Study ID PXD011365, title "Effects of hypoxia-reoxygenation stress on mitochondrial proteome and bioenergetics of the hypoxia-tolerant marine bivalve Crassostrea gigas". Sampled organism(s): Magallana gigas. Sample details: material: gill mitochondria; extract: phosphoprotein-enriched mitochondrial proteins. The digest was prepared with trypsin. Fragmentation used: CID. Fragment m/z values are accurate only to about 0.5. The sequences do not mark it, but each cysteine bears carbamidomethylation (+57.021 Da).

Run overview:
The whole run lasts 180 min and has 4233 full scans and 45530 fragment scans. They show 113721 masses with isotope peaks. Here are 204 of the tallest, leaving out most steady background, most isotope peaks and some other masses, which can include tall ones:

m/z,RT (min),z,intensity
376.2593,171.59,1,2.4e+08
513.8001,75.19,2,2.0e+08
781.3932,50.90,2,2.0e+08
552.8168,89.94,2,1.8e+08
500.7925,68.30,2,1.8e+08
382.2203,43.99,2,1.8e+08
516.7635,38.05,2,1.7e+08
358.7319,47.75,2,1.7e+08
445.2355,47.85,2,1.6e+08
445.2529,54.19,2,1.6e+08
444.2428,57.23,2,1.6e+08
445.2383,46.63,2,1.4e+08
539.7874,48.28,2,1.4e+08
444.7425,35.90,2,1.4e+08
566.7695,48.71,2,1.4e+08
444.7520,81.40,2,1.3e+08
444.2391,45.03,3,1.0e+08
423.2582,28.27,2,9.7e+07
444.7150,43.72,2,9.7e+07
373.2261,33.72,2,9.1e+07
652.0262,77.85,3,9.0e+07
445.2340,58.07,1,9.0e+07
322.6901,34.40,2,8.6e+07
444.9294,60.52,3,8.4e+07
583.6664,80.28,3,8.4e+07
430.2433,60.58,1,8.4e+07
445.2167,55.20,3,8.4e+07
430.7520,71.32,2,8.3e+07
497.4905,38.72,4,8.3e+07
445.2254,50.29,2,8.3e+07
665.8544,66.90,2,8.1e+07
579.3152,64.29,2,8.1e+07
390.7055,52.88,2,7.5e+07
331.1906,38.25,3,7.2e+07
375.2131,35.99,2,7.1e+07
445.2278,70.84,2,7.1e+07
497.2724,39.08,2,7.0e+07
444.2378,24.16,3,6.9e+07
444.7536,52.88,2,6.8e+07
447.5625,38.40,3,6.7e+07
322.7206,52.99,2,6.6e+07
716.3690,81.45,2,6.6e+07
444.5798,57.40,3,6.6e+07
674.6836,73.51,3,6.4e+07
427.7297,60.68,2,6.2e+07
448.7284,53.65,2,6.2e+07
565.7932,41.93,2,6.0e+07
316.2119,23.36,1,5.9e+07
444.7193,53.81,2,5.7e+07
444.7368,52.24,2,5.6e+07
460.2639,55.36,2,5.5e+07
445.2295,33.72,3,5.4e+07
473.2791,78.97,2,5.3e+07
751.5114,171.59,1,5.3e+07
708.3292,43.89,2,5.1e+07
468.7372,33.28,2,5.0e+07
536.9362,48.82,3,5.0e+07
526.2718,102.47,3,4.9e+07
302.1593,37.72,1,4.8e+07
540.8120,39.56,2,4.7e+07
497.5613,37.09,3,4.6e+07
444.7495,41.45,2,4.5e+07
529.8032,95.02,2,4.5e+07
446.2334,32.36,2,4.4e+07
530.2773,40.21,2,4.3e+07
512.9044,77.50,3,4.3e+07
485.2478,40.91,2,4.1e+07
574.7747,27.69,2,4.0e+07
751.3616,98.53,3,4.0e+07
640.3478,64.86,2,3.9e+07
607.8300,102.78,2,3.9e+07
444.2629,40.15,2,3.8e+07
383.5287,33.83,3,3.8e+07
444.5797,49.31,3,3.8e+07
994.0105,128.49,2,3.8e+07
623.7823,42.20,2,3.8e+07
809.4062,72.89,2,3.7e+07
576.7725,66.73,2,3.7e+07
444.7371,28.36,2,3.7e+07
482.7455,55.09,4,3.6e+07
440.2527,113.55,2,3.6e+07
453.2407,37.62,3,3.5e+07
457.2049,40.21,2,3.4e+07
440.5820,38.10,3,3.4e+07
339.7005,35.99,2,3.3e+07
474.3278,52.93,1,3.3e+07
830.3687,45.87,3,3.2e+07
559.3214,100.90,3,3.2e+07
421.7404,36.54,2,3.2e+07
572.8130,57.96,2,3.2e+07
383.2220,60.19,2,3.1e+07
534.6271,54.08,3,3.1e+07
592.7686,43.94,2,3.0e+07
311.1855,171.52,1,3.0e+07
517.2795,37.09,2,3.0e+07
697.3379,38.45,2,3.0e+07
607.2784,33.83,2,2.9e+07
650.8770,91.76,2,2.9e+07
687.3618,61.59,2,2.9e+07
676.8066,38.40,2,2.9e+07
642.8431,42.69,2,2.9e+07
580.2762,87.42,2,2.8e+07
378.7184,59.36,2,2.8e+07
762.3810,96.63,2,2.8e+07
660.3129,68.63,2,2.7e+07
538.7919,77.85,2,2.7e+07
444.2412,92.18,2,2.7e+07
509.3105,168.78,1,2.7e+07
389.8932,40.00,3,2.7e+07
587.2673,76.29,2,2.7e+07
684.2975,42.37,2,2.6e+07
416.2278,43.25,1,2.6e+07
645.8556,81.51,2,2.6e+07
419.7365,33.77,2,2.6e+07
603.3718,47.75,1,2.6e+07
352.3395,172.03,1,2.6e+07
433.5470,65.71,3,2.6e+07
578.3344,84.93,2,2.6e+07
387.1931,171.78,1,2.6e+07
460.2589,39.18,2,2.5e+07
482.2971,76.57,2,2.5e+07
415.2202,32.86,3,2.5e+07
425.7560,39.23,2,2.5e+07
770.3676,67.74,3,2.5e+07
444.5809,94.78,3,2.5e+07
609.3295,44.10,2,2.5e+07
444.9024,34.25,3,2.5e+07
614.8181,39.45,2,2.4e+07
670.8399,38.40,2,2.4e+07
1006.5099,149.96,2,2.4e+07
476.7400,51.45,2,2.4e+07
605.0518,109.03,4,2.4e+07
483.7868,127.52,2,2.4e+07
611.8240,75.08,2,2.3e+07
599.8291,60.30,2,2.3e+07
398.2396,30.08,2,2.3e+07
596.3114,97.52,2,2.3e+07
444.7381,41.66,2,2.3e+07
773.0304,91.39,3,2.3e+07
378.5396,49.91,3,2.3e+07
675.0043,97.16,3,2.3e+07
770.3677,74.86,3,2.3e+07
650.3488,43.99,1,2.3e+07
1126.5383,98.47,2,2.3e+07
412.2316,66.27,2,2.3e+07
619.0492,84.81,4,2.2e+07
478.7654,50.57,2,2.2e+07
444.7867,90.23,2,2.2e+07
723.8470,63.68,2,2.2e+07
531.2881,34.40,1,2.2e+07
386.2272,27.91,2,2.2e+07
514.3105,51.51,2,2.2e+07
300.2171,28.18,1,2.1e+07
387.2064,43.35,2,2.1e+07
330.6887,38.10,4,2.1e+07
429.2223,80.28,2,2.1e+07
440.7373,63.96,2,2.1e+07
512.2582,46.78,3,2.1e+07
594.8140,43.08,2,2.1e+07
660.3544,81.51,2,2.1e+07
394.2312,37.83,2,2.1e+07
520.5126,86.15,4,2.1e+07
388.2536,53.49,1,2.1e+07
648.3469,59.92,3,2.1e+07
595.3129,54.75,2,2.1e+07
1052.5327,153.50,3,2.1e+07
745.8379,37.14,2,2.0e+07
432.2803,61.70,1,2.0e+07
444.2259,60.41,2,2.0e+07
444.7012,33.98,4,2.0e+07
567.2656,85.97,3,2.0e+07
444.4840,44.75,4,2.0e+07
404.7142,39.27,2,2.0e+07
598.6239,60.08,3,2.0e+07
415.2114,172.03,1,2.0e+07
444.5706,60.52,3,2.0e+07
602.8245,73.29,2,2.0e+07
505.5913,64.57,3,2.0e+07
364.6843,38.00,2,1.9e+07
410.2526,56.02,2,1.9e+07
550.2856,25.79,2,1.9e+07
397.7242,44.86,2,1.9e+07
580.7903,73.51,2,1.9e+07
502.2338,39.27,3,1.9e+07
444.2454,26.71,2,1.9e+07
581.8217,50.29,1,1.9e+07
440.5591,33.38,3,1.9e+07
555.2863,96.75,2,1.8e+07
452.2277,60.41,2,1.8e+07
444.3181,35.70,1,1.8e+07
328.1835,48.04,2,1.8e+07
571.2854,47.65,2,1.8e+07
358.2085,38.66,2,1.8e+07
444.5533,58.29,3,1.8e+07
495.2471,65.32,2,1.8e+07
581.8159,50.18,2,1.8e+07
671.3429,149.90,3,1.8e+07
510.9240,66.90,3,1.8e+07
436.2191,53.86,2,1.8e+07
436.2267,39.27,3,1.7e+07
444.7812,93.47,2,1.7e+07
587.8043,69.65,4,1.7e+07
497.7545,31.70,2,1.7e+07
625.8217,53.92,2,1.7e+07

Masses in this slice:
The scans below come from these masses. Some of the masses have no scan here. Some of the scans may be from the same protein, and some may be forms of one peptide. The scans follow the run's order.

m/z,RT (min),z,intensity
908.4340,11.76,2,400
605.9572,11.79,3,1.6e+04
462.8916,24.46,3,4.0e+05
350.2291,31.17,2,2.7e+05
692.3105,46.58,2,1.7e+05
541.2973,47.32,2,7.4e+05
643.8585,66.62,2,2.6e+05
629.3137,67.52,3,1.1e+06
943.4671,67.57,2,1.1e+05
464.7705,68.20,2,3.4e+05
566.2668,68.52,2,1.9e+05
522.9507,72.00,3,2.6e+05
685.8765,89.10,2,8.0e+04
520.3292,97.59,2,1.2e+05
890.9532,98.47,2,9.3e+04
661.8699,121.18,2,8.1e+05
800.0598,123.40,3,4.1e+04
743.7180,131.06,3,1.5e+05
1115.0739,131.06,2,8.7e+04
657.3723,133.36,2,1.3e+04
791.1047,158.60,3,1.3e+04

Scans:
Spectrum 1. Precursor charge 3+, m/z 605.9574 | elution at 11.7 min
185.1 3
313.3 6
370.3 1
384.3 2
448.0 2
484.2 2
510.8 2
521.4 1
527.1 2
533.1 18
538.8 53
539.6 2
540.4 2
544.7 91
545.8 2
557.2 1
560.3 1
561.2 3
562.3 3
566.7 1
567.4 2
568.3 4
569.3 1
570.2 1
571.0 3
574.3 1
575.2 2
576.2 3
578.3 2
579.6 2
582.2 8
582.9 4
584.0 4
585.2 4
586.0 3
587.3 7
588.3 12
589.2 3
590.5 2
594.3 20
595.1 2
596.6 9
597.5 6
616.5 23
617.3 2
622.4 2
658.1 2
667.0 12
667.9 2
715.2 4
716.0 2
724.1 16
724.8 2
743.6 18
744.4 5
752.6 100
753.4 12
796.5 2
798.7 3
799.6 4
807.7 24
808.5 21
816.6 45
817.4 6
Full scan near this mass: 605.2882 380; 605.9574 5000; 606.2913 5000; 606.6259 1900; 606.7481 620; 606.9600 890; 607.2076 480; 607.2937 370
Sequence: ALQGNTPNSHSSSSSSVR, secure, 99%
Protein: Rho guanine nucleotide exchange factor 12 (A0A8W8LA03, Magallana gigas)
Peak identities:
m/z 622.4: y6
m/z 616.5: y12(2+)
m/z 667.0: y13(2+)
m/z 724.1: y14(2+)
m/z 752.6: y15(2+)
m/z 816.6: y16(2+)
m/z 544.7: y16(3+)
m/z 185.1: b2
m/z 313.3: b3
m/z 585.2: b6
m/z 743.6: y15-H2O(2+)
m/z 538.8: y16-H2O(3+)
m/z 807.7: y16-H2O(2+) or y16-NH3(2+)

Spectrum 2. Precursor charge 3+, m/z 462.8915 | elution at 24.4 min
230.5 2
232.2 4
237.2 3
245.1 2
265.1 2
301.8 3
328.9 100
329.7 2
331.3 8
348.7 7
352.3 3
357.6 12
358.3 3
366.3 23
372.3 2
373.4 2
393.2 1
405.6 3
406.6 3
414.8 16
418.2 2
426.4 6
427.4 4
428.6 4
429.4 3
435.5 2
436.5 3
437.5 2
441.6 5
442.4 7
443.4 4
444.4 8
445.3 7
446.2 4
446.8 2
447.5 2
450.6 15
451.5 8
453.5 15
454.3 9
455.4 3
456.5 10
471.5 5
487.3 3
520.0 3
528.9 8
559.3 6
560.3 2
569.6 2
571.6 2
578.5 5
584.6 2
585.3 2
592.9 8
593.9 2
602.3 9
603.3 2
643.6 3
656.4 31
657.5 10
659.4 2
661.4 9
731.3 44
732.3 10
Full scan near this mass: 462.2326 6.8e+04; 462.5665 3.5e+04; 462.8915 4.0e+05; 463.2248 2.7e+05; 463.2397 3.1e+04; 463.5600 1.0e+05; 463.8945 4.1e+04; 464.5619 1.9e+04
Sequence: RSENDEPVEVGR, secure, 99%
Protein: cAMP-dependent protein kinase regulatory subunit (CGI_10010758, K1RXA0, Magallana gigas)
Peak identities:
m/z 232.2: y2
m/z 331.3: y3
m/z 559.3: y5
m/z 656.4: y6
m/z 328.9: y6(2+)
m/z 487.3: b4
m/z 602.3: b5
m/z 731.3: b6
m/z 366.3: b6(2+)
m/z 414.8: b7(2+)
m/z 528.9: b9(2+)
m/z 560.3: y5 M+1
m/z 603.3: b5 M+1
m/z 657.5: y6 M+1
m/z 732.3: b6 M+1

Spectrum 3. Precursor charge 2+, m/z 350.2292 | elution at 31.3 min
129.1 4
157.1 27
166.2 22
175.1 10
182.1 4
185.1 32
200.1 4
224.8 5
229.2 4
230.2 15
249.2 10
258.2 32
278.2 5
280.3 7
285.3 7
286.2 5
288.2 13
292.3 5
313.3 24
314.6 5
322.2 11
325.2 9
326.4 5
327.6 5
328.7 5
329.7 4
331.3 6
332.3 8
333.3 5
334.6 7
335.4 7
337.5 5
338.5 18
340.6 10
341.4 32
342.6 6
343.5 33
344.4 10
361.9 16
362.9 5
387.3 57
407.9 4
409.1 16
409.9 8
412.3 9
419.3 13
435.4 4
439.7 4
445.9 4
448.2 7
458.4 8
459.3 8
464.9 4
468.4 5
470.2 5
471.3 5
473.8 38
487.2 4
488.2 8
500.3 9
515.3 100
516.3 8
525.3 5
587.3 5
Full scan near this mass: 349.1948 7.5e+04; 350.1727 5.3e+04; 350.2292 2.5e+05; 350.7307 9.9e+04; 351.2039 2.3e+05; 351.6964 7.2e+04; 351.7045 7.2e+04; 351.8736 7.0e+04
Sequence: AGAIVLR, secure, 99%
Protein: Uncharacterized protein (CGI_10022670, K1R284, Magallana gigas)
Peak identities:
m/z 175.1: y1
m/z 288.2: y2
m/z 387.3: y3
m/z 500.3: y4
m/z 129.1: b2
m/z 200.1: b3
m/z 313.3: b4
m/z 412.3: b5
m/z 525.3: b6
m/z 157.1: y1-H2O
m/z 182.1: b3-H2O
m/z 341.4: precursor-H2O(2+)

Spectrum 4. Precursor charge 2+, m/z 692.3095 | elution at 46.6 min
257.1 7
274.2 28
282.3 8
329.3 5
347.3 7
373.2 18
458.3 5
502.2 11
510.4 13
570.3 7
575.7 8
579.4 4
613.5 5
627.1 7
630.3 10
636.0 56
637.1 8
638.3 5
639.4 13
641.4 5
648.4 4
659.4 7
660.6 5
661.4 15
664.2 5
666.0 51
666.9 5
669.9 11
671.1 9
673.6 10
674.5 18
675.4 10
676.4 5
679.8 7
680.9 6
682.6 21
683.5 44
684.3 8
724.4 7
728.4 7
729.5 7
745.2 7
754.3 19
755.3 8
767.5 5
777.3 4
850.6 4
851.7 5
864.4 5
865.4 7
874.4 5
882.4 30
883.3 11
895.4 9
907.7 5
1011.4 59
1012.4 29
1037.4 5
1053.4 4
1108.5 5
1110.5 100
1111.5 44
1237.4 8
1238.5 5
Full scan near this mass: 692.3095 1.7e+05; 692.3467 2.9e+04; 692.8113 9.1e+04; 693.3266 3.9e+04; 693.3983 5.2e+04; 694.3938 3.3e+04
Sequence: ICVEQDEYAEK, secure, 99%
Protein: F-BAR domain-containing protein (A0A8W8KCZ2, Magallana gigas)
Peak identities:
m/z 510.4: y4
m/z 639.4: y5
m/z 754.3: y6
m/z 882.4: y7
m/z 1011.4: y8
m/z 1110.5: y9
m/z 636.0: y10(2+)
m/z 274.2: b2
m/z 373.2: b3
m/z 502.2: b4
m/z 630.3: b5
m/z 745.2: b6
m/z 874.4: b7
m/z 1037.4: b8
m/z 1108.5: b9
m/z 1237.4: b10
m/z 864.4: y7-H2O
m/z 865.4: y7-NH3
m/z 257.1: b2-NH3
m/z 728.4: b6-NH3
m/z 683.5: precursor-H2O(2+)
m/z 755.3: y6 M+1
m/z 883.3: y7 M+1
m/z 1012.4: y8 M+1
m/z 1111.5: y9 M+1
m/z 1238.5: b10 M+1

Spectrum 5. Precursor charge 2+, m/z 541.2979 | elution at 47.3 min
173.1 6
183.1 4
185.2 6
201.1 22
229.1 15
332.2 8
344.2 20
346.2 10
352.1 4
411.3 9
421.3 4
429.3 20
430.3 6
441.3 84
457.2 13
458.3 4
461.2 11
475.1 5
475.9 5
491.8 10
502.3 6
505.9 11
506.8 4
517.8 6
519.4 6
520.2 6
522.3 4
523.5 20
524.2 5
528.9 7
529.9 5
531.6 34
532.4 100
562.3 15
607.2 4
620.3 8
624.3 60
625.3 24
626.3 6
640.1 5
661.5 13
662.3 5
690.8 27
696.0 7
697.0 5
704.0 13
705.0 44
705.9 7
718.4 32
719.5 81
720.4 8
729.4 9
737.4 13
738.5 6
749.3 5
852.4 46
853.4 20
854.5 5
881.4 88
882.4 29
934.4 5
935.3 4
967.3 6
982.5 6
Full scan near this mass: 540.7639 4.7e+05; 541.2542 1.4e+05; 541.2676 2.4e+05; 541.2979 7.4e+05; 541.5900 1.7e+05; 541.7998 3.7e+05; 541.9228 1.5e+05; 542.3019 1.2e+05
Sequence: VTYGVNTLSK, secure, 99%
Protein: Heat shock 70 kDa protein 12B (CGI_10005917, K1PFW0, Magallana gigas)
Peak identities:
m/z 562.3: y5
m/z 661.5: y6
m/z 718.4: y7
m/z 881.4: y8
m/z 441.3: y8(2+)
m/z 982.5: y9
m/z 491.8: y9(2+)
m/z 201.1: b2
m/z 421.3: b4
m/z 520.2: b5
m/z 183.1: b2-H2O
m/z 346.2: b3-H2O
m/z 502.3: b5-H2O
m/z 173.1: a2
m/z 532.4: precursor-H2O(2+)
m/z 662.3: y6 M+1
m/z 882.4: y8 M+1

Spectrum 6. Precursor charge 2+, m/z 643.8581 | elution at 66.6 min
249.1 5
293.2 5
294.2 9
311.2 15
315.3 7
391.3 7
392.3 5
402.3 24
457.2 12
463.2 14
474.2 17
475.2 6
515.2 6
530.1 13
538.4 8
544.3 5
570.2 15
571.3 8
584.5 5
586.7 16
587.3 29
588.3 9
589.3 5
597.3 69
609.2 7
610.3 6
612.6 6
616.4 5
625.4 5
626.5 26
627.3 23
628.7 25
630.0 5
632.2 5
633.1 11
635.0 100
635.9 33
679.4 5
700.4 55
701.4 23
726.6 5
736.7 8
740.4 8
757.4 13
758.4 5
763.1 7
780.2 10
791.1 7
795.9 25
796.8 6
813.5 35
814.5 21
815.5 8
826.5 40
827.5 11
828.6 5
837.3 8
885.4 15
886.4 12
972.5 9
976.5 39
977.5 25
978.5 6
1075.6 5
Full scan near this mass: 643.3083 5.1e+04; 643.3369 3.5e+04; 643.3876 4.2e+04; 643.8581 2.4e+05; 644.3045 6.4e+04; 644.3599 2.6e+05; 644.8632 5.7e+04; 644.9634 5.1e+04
Sequence: NPVYIGLQSPAK, secure, 99%
Protein: Catenin beta (CGI_10013025, K1QWZ8, Magallana gigas)
Peak identities:
m/z 315.3: y3
m/z 402.3: y4
m/z 530.1: y5
m/z 700.4: y7
m/z 813.5: y8
m/z 976.5: y9
m/z 1075.6: y10
m/z 538.4: y10(2+)
m/z 311.2: b3
m/z 474.2: b4
m/z 587.3: b5
m/z 757.4: b7
m/z 885.4: b8
m/z 972.5: b9
m/z 625.4: y6-H2O
m/z 293.2: b3-H2O
m/z 294.2: b3-NH3
m/z 457.2: b4-NH3
m/z 570.2: b5-NH3
m/z 740.4: b7-NH3
m/z 616.4: a6
m/z 635.0: precursor-H2O(2+)
m/z 475.2: b4 M+1
m/z 588.3: b5 M+1
m/z 701.4: y7 M+1
m/z 758.4: b7 M+1
m/z 814.5: y8 M+1
m/z 977.5: y9 M+1

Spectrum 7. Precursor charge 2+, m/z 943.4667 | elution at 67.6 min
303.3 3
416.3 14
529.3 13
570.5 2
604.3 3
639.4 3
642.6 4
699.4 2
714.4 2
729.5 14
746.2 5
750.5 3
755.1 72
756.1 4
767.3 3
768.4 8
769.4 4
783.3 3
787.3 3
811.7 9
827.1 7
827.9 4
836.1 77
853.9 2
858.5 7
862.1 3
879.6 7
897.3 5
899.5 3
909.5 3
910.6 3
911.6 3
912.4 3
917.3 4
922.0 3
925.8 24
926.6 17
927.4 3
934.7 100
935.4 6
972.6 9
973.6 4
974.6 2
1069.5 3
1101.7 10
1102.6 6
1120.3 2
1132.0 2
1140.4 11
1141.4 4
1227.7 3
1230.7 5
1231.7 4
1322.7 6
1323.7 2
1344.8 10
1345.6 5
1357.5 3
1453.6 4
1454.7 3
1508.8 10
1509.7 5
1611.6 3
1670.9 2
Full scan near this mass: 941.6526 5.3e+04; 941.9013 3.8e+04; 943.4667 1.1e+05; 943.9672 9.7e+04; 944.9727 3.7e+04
Sequence: QSPTQNEENESLLLQR, secure, 99%
Protein: Heat shock 70 kDa protein 12A (CGI_10027546, K1QGM4, Magallana gigas)
Peak identities:
m/z 303.3: y2
m/z 416.3: y3
m/z 529.3: y4
m/z 642.6: y5
m/z 729.5: y6
m/z 858.5: y7
m/z 972.6: y8
m/z 1101.7: y9
m/z 1230.7: y10
m/z 1344.8: y11
m/z 1670.9: y14
m/z 836.1: y14(2+)
m/z 879.6: y15(2+)
m/z 1357.5: b12
m/z 639.4: b6-NH3
m/z 767.3: b7-H2O
m/z 768.4: b7-NH3
m/z 1140.4: b10-NH3
m/z 1453.6: b13-NH3
m/z 934.7: precursor-H2O(2+)
m/z 769.4: b7-NH3 M+1
m/z 973.6: y8 M+1
m/z 1102.6: y9 M+1
m/z 1141.4: b10-NH3 M+1
m/z 1231.7: y10 M+1
m/z 1345.6: y11 M+1

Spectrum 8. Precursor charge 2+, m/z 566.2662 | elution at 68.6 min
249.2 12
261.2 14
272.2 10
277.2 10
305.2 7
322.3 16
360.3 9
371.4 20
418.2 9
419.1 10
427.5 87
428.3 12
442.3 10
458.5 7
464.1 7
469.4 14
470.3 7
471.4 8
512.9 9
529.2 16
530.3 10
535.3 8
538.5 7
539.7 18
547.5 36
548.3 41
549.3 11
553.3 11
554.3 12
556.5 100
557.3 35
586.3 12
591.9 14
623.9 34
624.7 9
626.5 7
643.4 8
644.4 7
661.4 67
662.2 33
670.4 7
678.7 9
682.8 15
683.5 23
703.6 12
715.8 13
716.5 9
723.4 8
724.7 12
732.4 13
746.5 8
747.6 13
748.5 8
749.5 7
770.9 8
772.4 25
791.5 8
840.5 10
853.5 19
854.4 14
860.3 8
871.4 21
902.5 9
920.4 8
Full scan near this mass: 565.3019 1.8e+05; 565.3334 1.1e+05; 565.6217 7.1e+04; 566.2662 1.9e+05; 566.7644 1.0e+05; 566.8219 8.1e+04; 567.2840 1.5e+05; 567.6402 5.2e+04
Sequence: MEVWDAQPR, secure, 99%
Protein: FYVE, RhoGEF and PH domain-containing protein 1 (A0A8W8LS32, Magallana gigas)
Peak identities:
m/z 272.2: y2
m/z 471.4: y4
m/z 586.3: y5
m/z 772.4: y6
m/z 871.4: y7
m/z 261.2: b2
m/z 360.3: b3
m/z 661.4: b5
m/z 732.4: b6
m/z 860.3: b7
m/z 853.5: y7-H2O
m/z 643.4: b5-H2O

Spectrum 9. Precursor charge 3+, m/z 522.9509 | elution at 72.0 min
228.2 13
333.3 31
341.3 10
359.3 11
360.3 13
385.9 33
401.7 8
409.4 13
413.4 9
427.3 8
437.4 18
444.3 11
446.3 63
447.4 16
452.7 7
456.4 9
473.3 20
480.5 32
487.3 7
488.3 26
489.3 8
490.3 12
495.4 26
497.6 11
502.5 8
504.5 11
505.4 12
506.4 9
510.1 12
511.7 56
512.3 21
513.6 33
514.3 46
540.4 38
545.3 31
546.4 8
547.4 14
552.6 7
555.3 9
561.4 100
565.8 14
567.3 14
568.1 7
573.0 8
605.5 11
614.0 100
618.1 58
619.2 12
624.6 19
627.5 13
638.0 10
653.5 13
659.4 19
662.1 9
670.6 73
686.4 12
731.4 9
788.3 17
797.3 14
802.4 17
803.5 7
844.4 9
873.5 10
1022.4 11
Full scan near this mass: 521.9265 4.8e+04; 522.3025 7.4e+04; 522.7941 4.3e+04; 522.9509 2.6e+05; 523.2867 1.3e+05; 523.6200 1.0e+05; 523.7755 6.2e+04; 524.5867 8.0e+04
Sequence: GAVLFGHDPQVIASR, secure, 99%
Protein: Heat shock 70 kDa protein 12B (CGI_10005917, K1PFW0, Magallana gigas)
Peak identities:
m/z 333.3: y3
m/z 446.3: y4
m/z 385.9: y7(2+)
m/z 540.4: y10(2+)
m/z 614.0: y11(2+)
m/z 670.6: y12(2+)
m/z 480.5: y13(3+)
m/z 228.2: b3
m/z 341.3: b4
m/z 488.3: b5
m/z 797.3: b8
m/z 561.4: b11(2+)
m/z 618.1: b12(2+)
m/z 653.5: b13(2+)
m/z 511.7: y9(2+) or b10(2+)
m/z 545.3: y5 or b6
m/z 1022.4: b10 or y9
m/z 447.4: y4 M+1
m/z 489.3: b5 M+1

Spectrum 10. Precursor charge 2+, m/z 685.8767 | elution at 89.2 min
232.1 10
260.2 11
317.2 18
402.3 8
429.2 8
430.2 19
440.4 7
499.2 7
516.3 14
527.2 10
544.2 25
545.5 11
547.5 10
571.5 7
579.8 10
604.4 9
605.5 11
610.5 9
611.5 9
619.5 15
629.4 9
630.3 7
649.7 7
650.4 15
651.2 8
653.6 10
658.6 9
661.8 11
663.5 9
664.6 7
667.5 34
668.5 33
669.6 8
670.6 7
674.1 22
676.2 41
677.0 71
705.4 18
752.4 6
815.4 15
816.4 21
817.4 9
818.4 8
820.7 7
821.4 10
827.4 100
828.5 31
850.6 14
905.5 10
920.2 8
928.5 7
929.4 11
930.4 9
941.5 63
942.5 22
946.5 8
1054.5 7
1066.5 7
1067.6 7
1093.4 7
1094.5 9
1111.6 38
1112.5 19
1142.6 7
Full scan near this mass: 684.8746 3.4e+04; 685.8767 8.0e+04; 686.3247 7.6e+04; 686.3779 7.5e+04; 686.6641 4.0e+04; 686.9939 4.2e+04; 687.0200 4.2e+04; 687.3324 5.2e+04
Sequence: CVGLNPTLEIVR, secure, 99%
Protein: Sulfhydryl light chain (A0A8W8IPF7, Magallana gigas)
Peak identities:
m/z 516.3: y4
m/z 629.4: y5
m/z 827.4: y7
m/z 941.5: y8
m/z 1054.5: y9
m/z 1111.6: y10
m/z 260.2: b2
m/z 317.2: b3
m/z 430.2: b4
m/z 544.2: b5
m/z 499.2: y4-NH3
m/z 527.2: b5-NH3
m/z 232.1: a2
m/z 402.3: a4
m/z 677.0: precursor-H2O(2+)
m/z 828.5: y7 M+1
m/z 942.5: y8 M+1
m/z 1112.5: y10 M+1

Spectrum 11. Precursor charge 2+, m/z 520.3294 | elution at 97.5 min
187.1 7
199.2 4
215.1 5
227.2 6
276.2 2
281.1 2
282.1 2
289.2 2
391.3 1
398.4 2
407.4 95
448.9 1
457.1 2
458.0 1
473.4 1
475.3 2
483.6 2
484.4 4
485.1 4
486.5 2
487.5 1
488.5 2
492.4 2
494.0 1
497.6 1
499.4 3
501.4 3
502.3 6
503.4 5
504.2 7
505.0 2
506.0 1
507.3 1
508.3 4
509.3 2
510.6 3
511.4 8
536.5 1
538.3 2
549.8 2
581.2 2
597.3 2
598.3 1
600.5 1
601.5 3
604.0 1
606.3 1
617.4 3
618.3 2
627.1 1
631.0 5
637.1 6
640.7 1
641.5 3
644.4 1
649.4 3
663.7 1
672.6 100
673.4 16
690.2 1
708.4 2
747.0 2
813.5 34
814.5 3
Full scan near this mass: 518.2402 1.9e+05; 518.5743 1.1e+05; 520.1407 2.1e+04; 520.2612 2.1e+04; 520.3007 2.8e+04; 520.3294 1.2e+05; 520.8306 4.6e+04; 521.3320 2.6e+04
Sequence: LIPVLLDTR, probable, 95%
Protein: TIR domain-containing protein (A0A8W8IW68, Magallana gigas)
Peak identities:
m/z 276.2: y2
m/z 617.4: y5
m/z 813.5: y7
m/z 407.4: y7(2+)
m/z 227.2: b2
m/z 649.4: b6
m/z 199.2: a2
m/z 511.4: precursor-H2O(2+)
m/z 814.5: y7 M+1

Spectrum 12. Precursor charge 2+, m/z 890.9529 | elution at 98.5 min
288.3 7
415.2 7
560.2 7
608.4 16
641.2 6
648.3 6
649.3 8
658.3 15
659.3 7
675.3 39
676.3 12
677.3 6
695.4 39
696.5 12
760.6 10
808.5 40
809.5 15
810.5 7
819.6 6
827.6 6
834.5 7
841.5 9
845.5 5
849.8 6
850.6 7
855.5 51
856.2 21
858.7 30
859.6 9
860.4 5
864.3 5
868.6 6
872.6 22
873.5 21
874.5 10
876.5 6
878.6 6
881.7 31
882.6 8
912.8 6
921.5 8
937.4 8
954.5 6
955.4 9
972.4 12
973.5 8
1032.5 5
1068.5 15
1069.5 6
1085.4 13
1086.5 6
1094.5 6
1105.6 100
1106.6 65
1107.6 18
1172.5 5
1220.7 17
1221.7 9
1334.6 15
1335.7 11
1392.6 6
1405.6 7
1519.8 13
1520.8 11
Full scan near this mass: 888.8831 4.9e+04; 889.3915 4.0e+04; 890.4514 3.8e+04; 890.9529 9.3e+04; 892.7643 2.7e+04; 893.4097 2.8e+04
Sequence: LM[+15.9949]NANDPSILSGYLQK at M+1, secure, 99%
Protein: FYVE, RhoGEF and PH domain-containing protein 1 (A0A8W8LS32, Magallana gigas)
Peak identities:
m/z 608.4: y5
m/z 695.4: y6
m/z 808.5: y7
m/z 921.5: y8
m/z 1105.6: y10
m/z 1220.7: y11
m/z 1334.6: y12
m/z 1405.6: y13
m/z 1519.8: y14
m/z 760.6: y14(2+)
m/z 560.2: b5
m/z 675.3: b6
m/z 972.4: b9
m/z 1085.4: b10
m/z 1172.5: b11
m/z 1392.6: b13
m/z 658.3: b6-NH3
m/z 841.5: b8-H2O
m/z 954.5: b9-H2O
m/z 955.4: b9-NH3
m/z 1068.5: b10-NH3
m/z 881.7: precursor-H2O(2+)
m/z 659.3: b6-NH3 M+1
m/z 676.3: b6 M+1
m/z 696.5: y6 M+1
m/z 809.5: y7 M+1
m/z 973.5: b9 M+1
m/z 1069.5: b10-NH3 M+1
m/z 1086.5: b10 M+1
m/z 1106.6: y10 M+1
m/z 1221.7: y11 M+1
m/z 1335.7: y12 M+1
m/z 1520.8: y14 M+1

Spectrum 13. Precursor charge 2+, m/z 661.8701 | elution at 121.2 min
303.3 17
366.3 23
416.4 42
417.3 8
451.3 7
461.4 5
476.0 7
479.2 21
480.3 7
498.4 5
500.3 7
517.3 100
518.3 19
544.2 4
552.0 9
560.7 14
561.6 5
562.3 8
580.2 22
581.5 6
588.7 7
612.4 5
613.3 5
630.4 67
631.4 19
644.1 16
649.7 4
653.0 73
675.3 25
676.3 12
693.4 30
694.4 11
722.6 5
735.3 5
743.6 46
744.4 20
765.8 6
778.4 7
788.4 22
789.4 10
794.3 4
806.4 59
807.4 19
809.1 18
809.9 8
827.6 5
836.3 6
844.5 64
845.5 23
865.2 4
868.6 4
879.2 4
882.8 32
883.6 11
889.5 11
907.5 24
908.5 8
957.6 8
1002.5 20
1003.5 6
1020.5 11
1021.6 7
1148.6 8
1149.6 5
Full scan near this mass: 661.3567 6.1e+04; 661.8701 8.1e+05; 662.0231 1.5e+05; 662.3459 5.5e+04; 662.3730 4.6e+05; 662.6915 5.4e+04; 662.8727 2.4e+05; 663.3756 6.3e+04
Sequence: unidentified

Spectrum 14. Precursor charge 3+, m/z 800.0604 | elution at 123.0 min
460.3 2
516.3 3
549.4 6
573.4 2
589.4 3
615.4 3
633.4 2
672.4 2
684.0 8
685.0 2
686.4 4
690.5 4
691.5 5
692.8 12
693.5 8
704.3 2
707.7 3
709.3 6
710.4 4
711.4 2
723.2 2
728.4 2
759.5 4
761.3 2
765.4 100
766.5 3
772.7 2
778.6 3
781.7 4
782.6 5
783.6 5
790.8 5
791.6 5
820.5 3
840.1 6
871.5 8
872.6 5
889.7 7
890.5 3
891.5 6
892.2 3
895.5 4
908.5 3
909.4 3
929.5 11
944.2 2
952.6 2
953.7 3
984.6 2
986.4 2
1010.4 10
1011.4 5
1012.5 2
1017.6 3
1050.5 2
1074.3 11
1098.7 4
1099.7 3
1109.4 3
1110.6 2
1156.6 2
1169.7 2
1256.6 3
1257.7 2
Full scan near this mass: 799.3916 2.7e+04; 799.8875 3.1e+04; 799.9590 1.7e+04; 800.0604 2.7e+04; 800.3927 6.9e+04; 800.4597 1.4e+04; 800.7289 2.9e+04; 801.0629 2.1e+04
Sequence: none found

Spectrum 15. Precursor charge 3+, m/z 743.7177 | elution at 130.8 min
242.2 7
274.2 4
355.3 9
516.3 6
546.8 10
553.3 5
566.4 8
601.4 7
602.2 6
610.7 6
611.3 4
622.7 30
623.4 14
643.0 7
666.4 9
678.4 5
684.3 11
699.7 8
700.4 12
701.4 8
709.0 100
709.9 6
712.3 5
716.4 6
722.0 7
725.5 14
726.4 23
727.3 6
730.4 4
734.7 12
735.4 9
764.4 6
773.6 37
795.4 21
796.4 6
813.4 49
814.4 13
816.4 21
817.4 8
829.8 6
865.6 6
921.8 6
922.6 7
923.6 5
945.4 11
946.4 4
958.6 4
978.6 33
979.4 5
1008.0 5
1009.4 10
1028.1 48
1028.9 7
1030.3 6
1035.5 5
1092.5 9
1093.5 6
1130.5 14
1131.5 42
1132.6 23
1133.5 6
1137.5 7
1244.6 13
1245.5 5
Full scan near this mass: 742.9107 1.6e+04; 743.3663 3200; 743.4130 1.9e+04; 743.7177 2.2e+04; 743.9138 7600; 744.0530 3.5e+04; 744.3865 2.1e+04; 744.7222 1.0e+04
Sequence: LTVADALEPVQFEDGQEIVR, secure, 99%
Protein: cAMP-dependent protein kinase regulatory subunit (CGI_10010758, K1RXA0, Magallana gigas)
Peak identities:
m/z 274.2: y2
m/z 516.3: y4
m/z 816.4: y7
m/z 945.4: y8
m/z 1092.5: y9
m/z 546.8: y9(2+)
m/z 610.7: y10(2+)
m/z 709.0: y12(2+)
m/z 773.6: y13(2+)
m/z 865.6: y15(2+)
m/z 958.6: y17(2+)
m/z 1008.0: y18(2+)
m/z 684.3: b7
m/z 813.4: b8
m/z 1009.4: b10
m/z 1137.5: b11
m/z 643.0: b12(2+)
m/z 921.8: b17(2+)
m/z 978.6: b18(2+)
m/z 1028.1: b19(2+)
m/z 553.3: b6-H2O
m/z 666.4: b7-H2O
m/z 795.4: b8-H2O
m/z 796.4: b8-H2O M+1
m/z 814.4: b8 M+1
m/z 817.4: y7 M+1
m/z 946.4: y8 M+1
m/z 1093.5: y9 M+1

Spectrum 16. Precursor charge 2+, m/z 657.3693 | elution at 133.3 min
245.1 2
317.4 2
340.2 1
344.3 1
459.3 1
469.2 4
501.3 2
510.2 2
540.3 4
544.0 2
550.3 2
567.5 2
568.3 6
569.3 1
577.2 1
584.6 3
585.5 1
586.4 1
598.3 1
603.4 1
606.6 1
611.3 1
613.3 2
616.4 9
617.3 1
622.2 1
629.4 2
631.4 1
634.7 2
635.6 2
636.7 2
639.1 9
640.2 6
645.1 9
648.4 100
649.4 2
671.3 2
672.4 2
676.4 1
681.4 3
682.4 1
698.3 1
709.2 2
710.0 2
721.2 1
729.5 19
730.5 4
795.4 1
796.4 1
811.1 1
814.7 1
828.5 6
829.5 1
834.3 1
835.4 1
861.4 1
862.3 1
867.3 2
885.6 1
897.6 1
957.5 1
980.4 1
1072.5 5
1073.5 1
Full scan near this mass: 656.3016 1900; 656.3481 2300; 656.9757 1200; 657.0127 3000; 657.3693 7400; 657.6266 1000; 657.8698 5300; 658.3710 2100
Sequence: QLDEVIDALGLK, secure, 99%
Protein: ABC transporter G family member 22 (CGI_10027693, K1RBZ3, Magallana gigas)
Peak identities:
m/z 317.4: y3
m/z 501.3: y5
m/z 616.4: y6
m/z 729.5: y7
m/z 828.5: y8
m/z 1072.5: y10
m/z 469.2: b4-NH3
m/z 568.3: b5-NH3
m/z 681.4: b6-NH3
m/z 648.4: precursor-H2O(2+)
m/z 569.3: b5-NH3 M+1
m/z 617.3: y6 M+1
m/z 682.4: b6-NH3 M+1
m/z 730.5: y7 M+1
m/z 829.5: y8 M+1
m/z 1073.5: y10 M+1

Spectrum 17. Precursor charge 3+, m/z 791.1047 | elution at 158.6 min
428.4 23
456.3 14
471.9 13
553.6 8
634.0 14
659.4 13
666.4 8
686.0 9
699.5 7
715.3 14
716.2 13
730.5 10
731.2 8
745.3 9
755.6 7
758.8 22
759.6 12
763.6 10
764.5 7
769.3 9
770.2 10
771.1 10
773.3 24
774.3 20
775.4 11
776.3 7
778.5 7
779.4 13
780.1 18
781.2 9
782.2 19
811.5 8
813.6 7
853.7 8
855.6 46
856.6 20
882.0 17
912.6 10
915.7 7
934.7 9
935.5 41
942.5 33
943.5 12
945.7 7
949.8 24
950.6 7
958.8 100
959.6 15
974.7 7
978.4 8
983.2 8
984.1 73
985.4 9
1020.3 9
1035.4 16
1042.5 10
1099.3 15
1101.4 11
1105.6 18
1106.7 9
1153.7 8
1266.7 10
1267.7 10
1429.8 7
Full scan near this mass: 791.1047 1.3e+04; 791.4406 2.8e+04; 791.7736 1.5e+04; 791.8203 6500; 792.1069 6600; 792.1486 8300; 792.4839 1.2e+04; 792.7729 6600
Sequence: GLN[+0.9840]GIPLFVQLLYSPVENIQR, probable, 90%
Protein: Catenin beta (CGI_10013025, K1QWZ8, Magallana gigas)
Peak identities:
m/z 659.4: y5
m/z 855.6: y7
m/z 942.5: y8
m/z 471.9: y8(2+)
m/z 1105.6: y9
m/z 553.6: y9(2+)
m/z 730.5: y12(2+)
m/z 780.1: y13(2+)
m/z 853.7: y14(2+)
m/z 958.8: y16(2+)
m/z 1101.4: y19(2+)
m/z 456.3: b5
m/z 813.6: b8
m/z 912.6: b9
m/z 1153.7: b11
m/z 1266.7: b12
m/z 634.0: b12(2+)
m/z 1429.8: b13
m/z 715.3: b13(2+)
m/z 758.8: b14(2+)
m/z 978.4: b18(2+)
m/z 1035.4: b19(2+)
m/z 1099.3: b20(2+)
m/z 428.4: y7(2+) or a5
m/z 666.4: b7 or y11(2+)
m/z 856.6: y7 M+1
m/z 943.5: y8 M+1
m/z 1106.7: y9 M+1

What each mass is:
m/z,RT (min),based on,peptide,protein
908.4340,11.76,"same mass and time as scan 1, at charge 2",ALQGNTPNSHSSSSSSVR,Rho guanine nucleotide exchange factor 12 (A0A8W8LA03)
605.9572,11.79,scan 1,ALQGNTPNSHSSSSSSVR,Rho guanine nucleotide exchange factor 12 (A0A8W8LA03)
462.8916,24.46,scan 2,RSENDEPVEVGR,cAMP-dependent protein kinase regulatory subunit (K1RXA0)
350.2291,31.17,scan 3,AGAIVLR,Uncharacterized protein (K1R284)
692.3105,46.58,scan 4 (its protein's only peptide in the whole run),ICVEQDEYAEK,F-BAR domain-containing protein (A0A8W8KCZ2) (rests on one peptide)
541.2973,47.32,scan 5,VTYGVNTLSK,Heat shock 70 kDa protein 12B (K1PFW0)
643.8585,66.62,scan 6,NPVYIGLQSPAK,Catenin beta (K1QWZ8)
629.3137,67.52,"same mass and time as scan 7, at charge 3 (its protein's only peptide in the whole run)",QSPTQNEENESLLLQR,Heat shock 70 kDa protein 12A (K1QGM4) (rests on one peptide)
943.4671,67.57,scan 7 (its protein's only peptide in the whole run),QSPTQNEENESLLLQR,Heat shock 70 kDa protein 12A (K1QGM4) (rests on one peptide)
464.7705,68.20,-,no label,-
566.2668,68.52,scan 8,MEVWDAQPR,"FYVE, RhoGEF and PH domain-containing protein 1 (A0A8W8LS32)"
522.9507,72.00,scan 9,GAVLFGHDPQVIASR,Heat shock 70 kDa protein 12B (K1PFW0)
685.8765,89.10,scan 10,CVGLNPTLEIVR,Sulfhydryl light chain (A0A8W8IPF7)
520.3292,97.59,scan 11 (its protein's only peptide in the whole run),LIPVLLDTR,TIR domain-containing protein (A0A8W8IW68) (rests on one peptide)
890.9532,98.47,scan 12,LM[+15.9949]NANDPSILSGYLQK at M+1,"FYVE, RhoGEF and PH domain-containing protein 1 (A0A8W8LS32)"
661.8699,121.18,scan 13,no label,-
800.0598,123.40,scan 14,no label,-
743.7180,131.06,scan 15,LTVADALEPVQFEDGQEIVR,cAMP-dependent protein kinase regulatory subunit (K1RXA0)
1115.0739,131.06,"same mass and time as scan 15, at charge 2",LTVADALEPVQFEDGQEIVR,cAMP-dependent protein kinase regulatory subunit (K1RXA0)
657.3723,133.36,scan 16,QLDEVIDALGLK,ABC transporter G family member 22 (K1RBZ3)
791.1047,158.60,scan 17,GLN[+0.9840]GIPLFVQLLYSPVENIQR,Catenin beta (K1QWZ8)

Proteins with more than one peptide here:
- Scans 2 and 15: 2 peptides of cAMP-dependent protein kinase regulatory subunit (CGI_10010758, K1RXA0, Magallana gigas). These scans cover residues 291-310 and 332-343 of its 407 residues.
- Scans 5 and 9: 2 peptides of Heat shock 70 kDa protein 12B (CGI_10005917, K1PFW0, Magallana gigas). These scans cover residues 23-37 and 41-50 of its 196 residues.
- Scans 6 and 17: 2 peptides of Catenin beta (CGI_10013025, K1QWZ8, Magallana gigas). These scans cover residues 602-622 and 1131-1142 of its 1146 residues.
- Scans 8 and 12: 2 peptides of FYVE, RhoGEF and PH domain-containing protein 1 (A0A8W8LS32, Magallana gigas). These scans cover residues 627-635 and 992-1007 of its 1125 residues.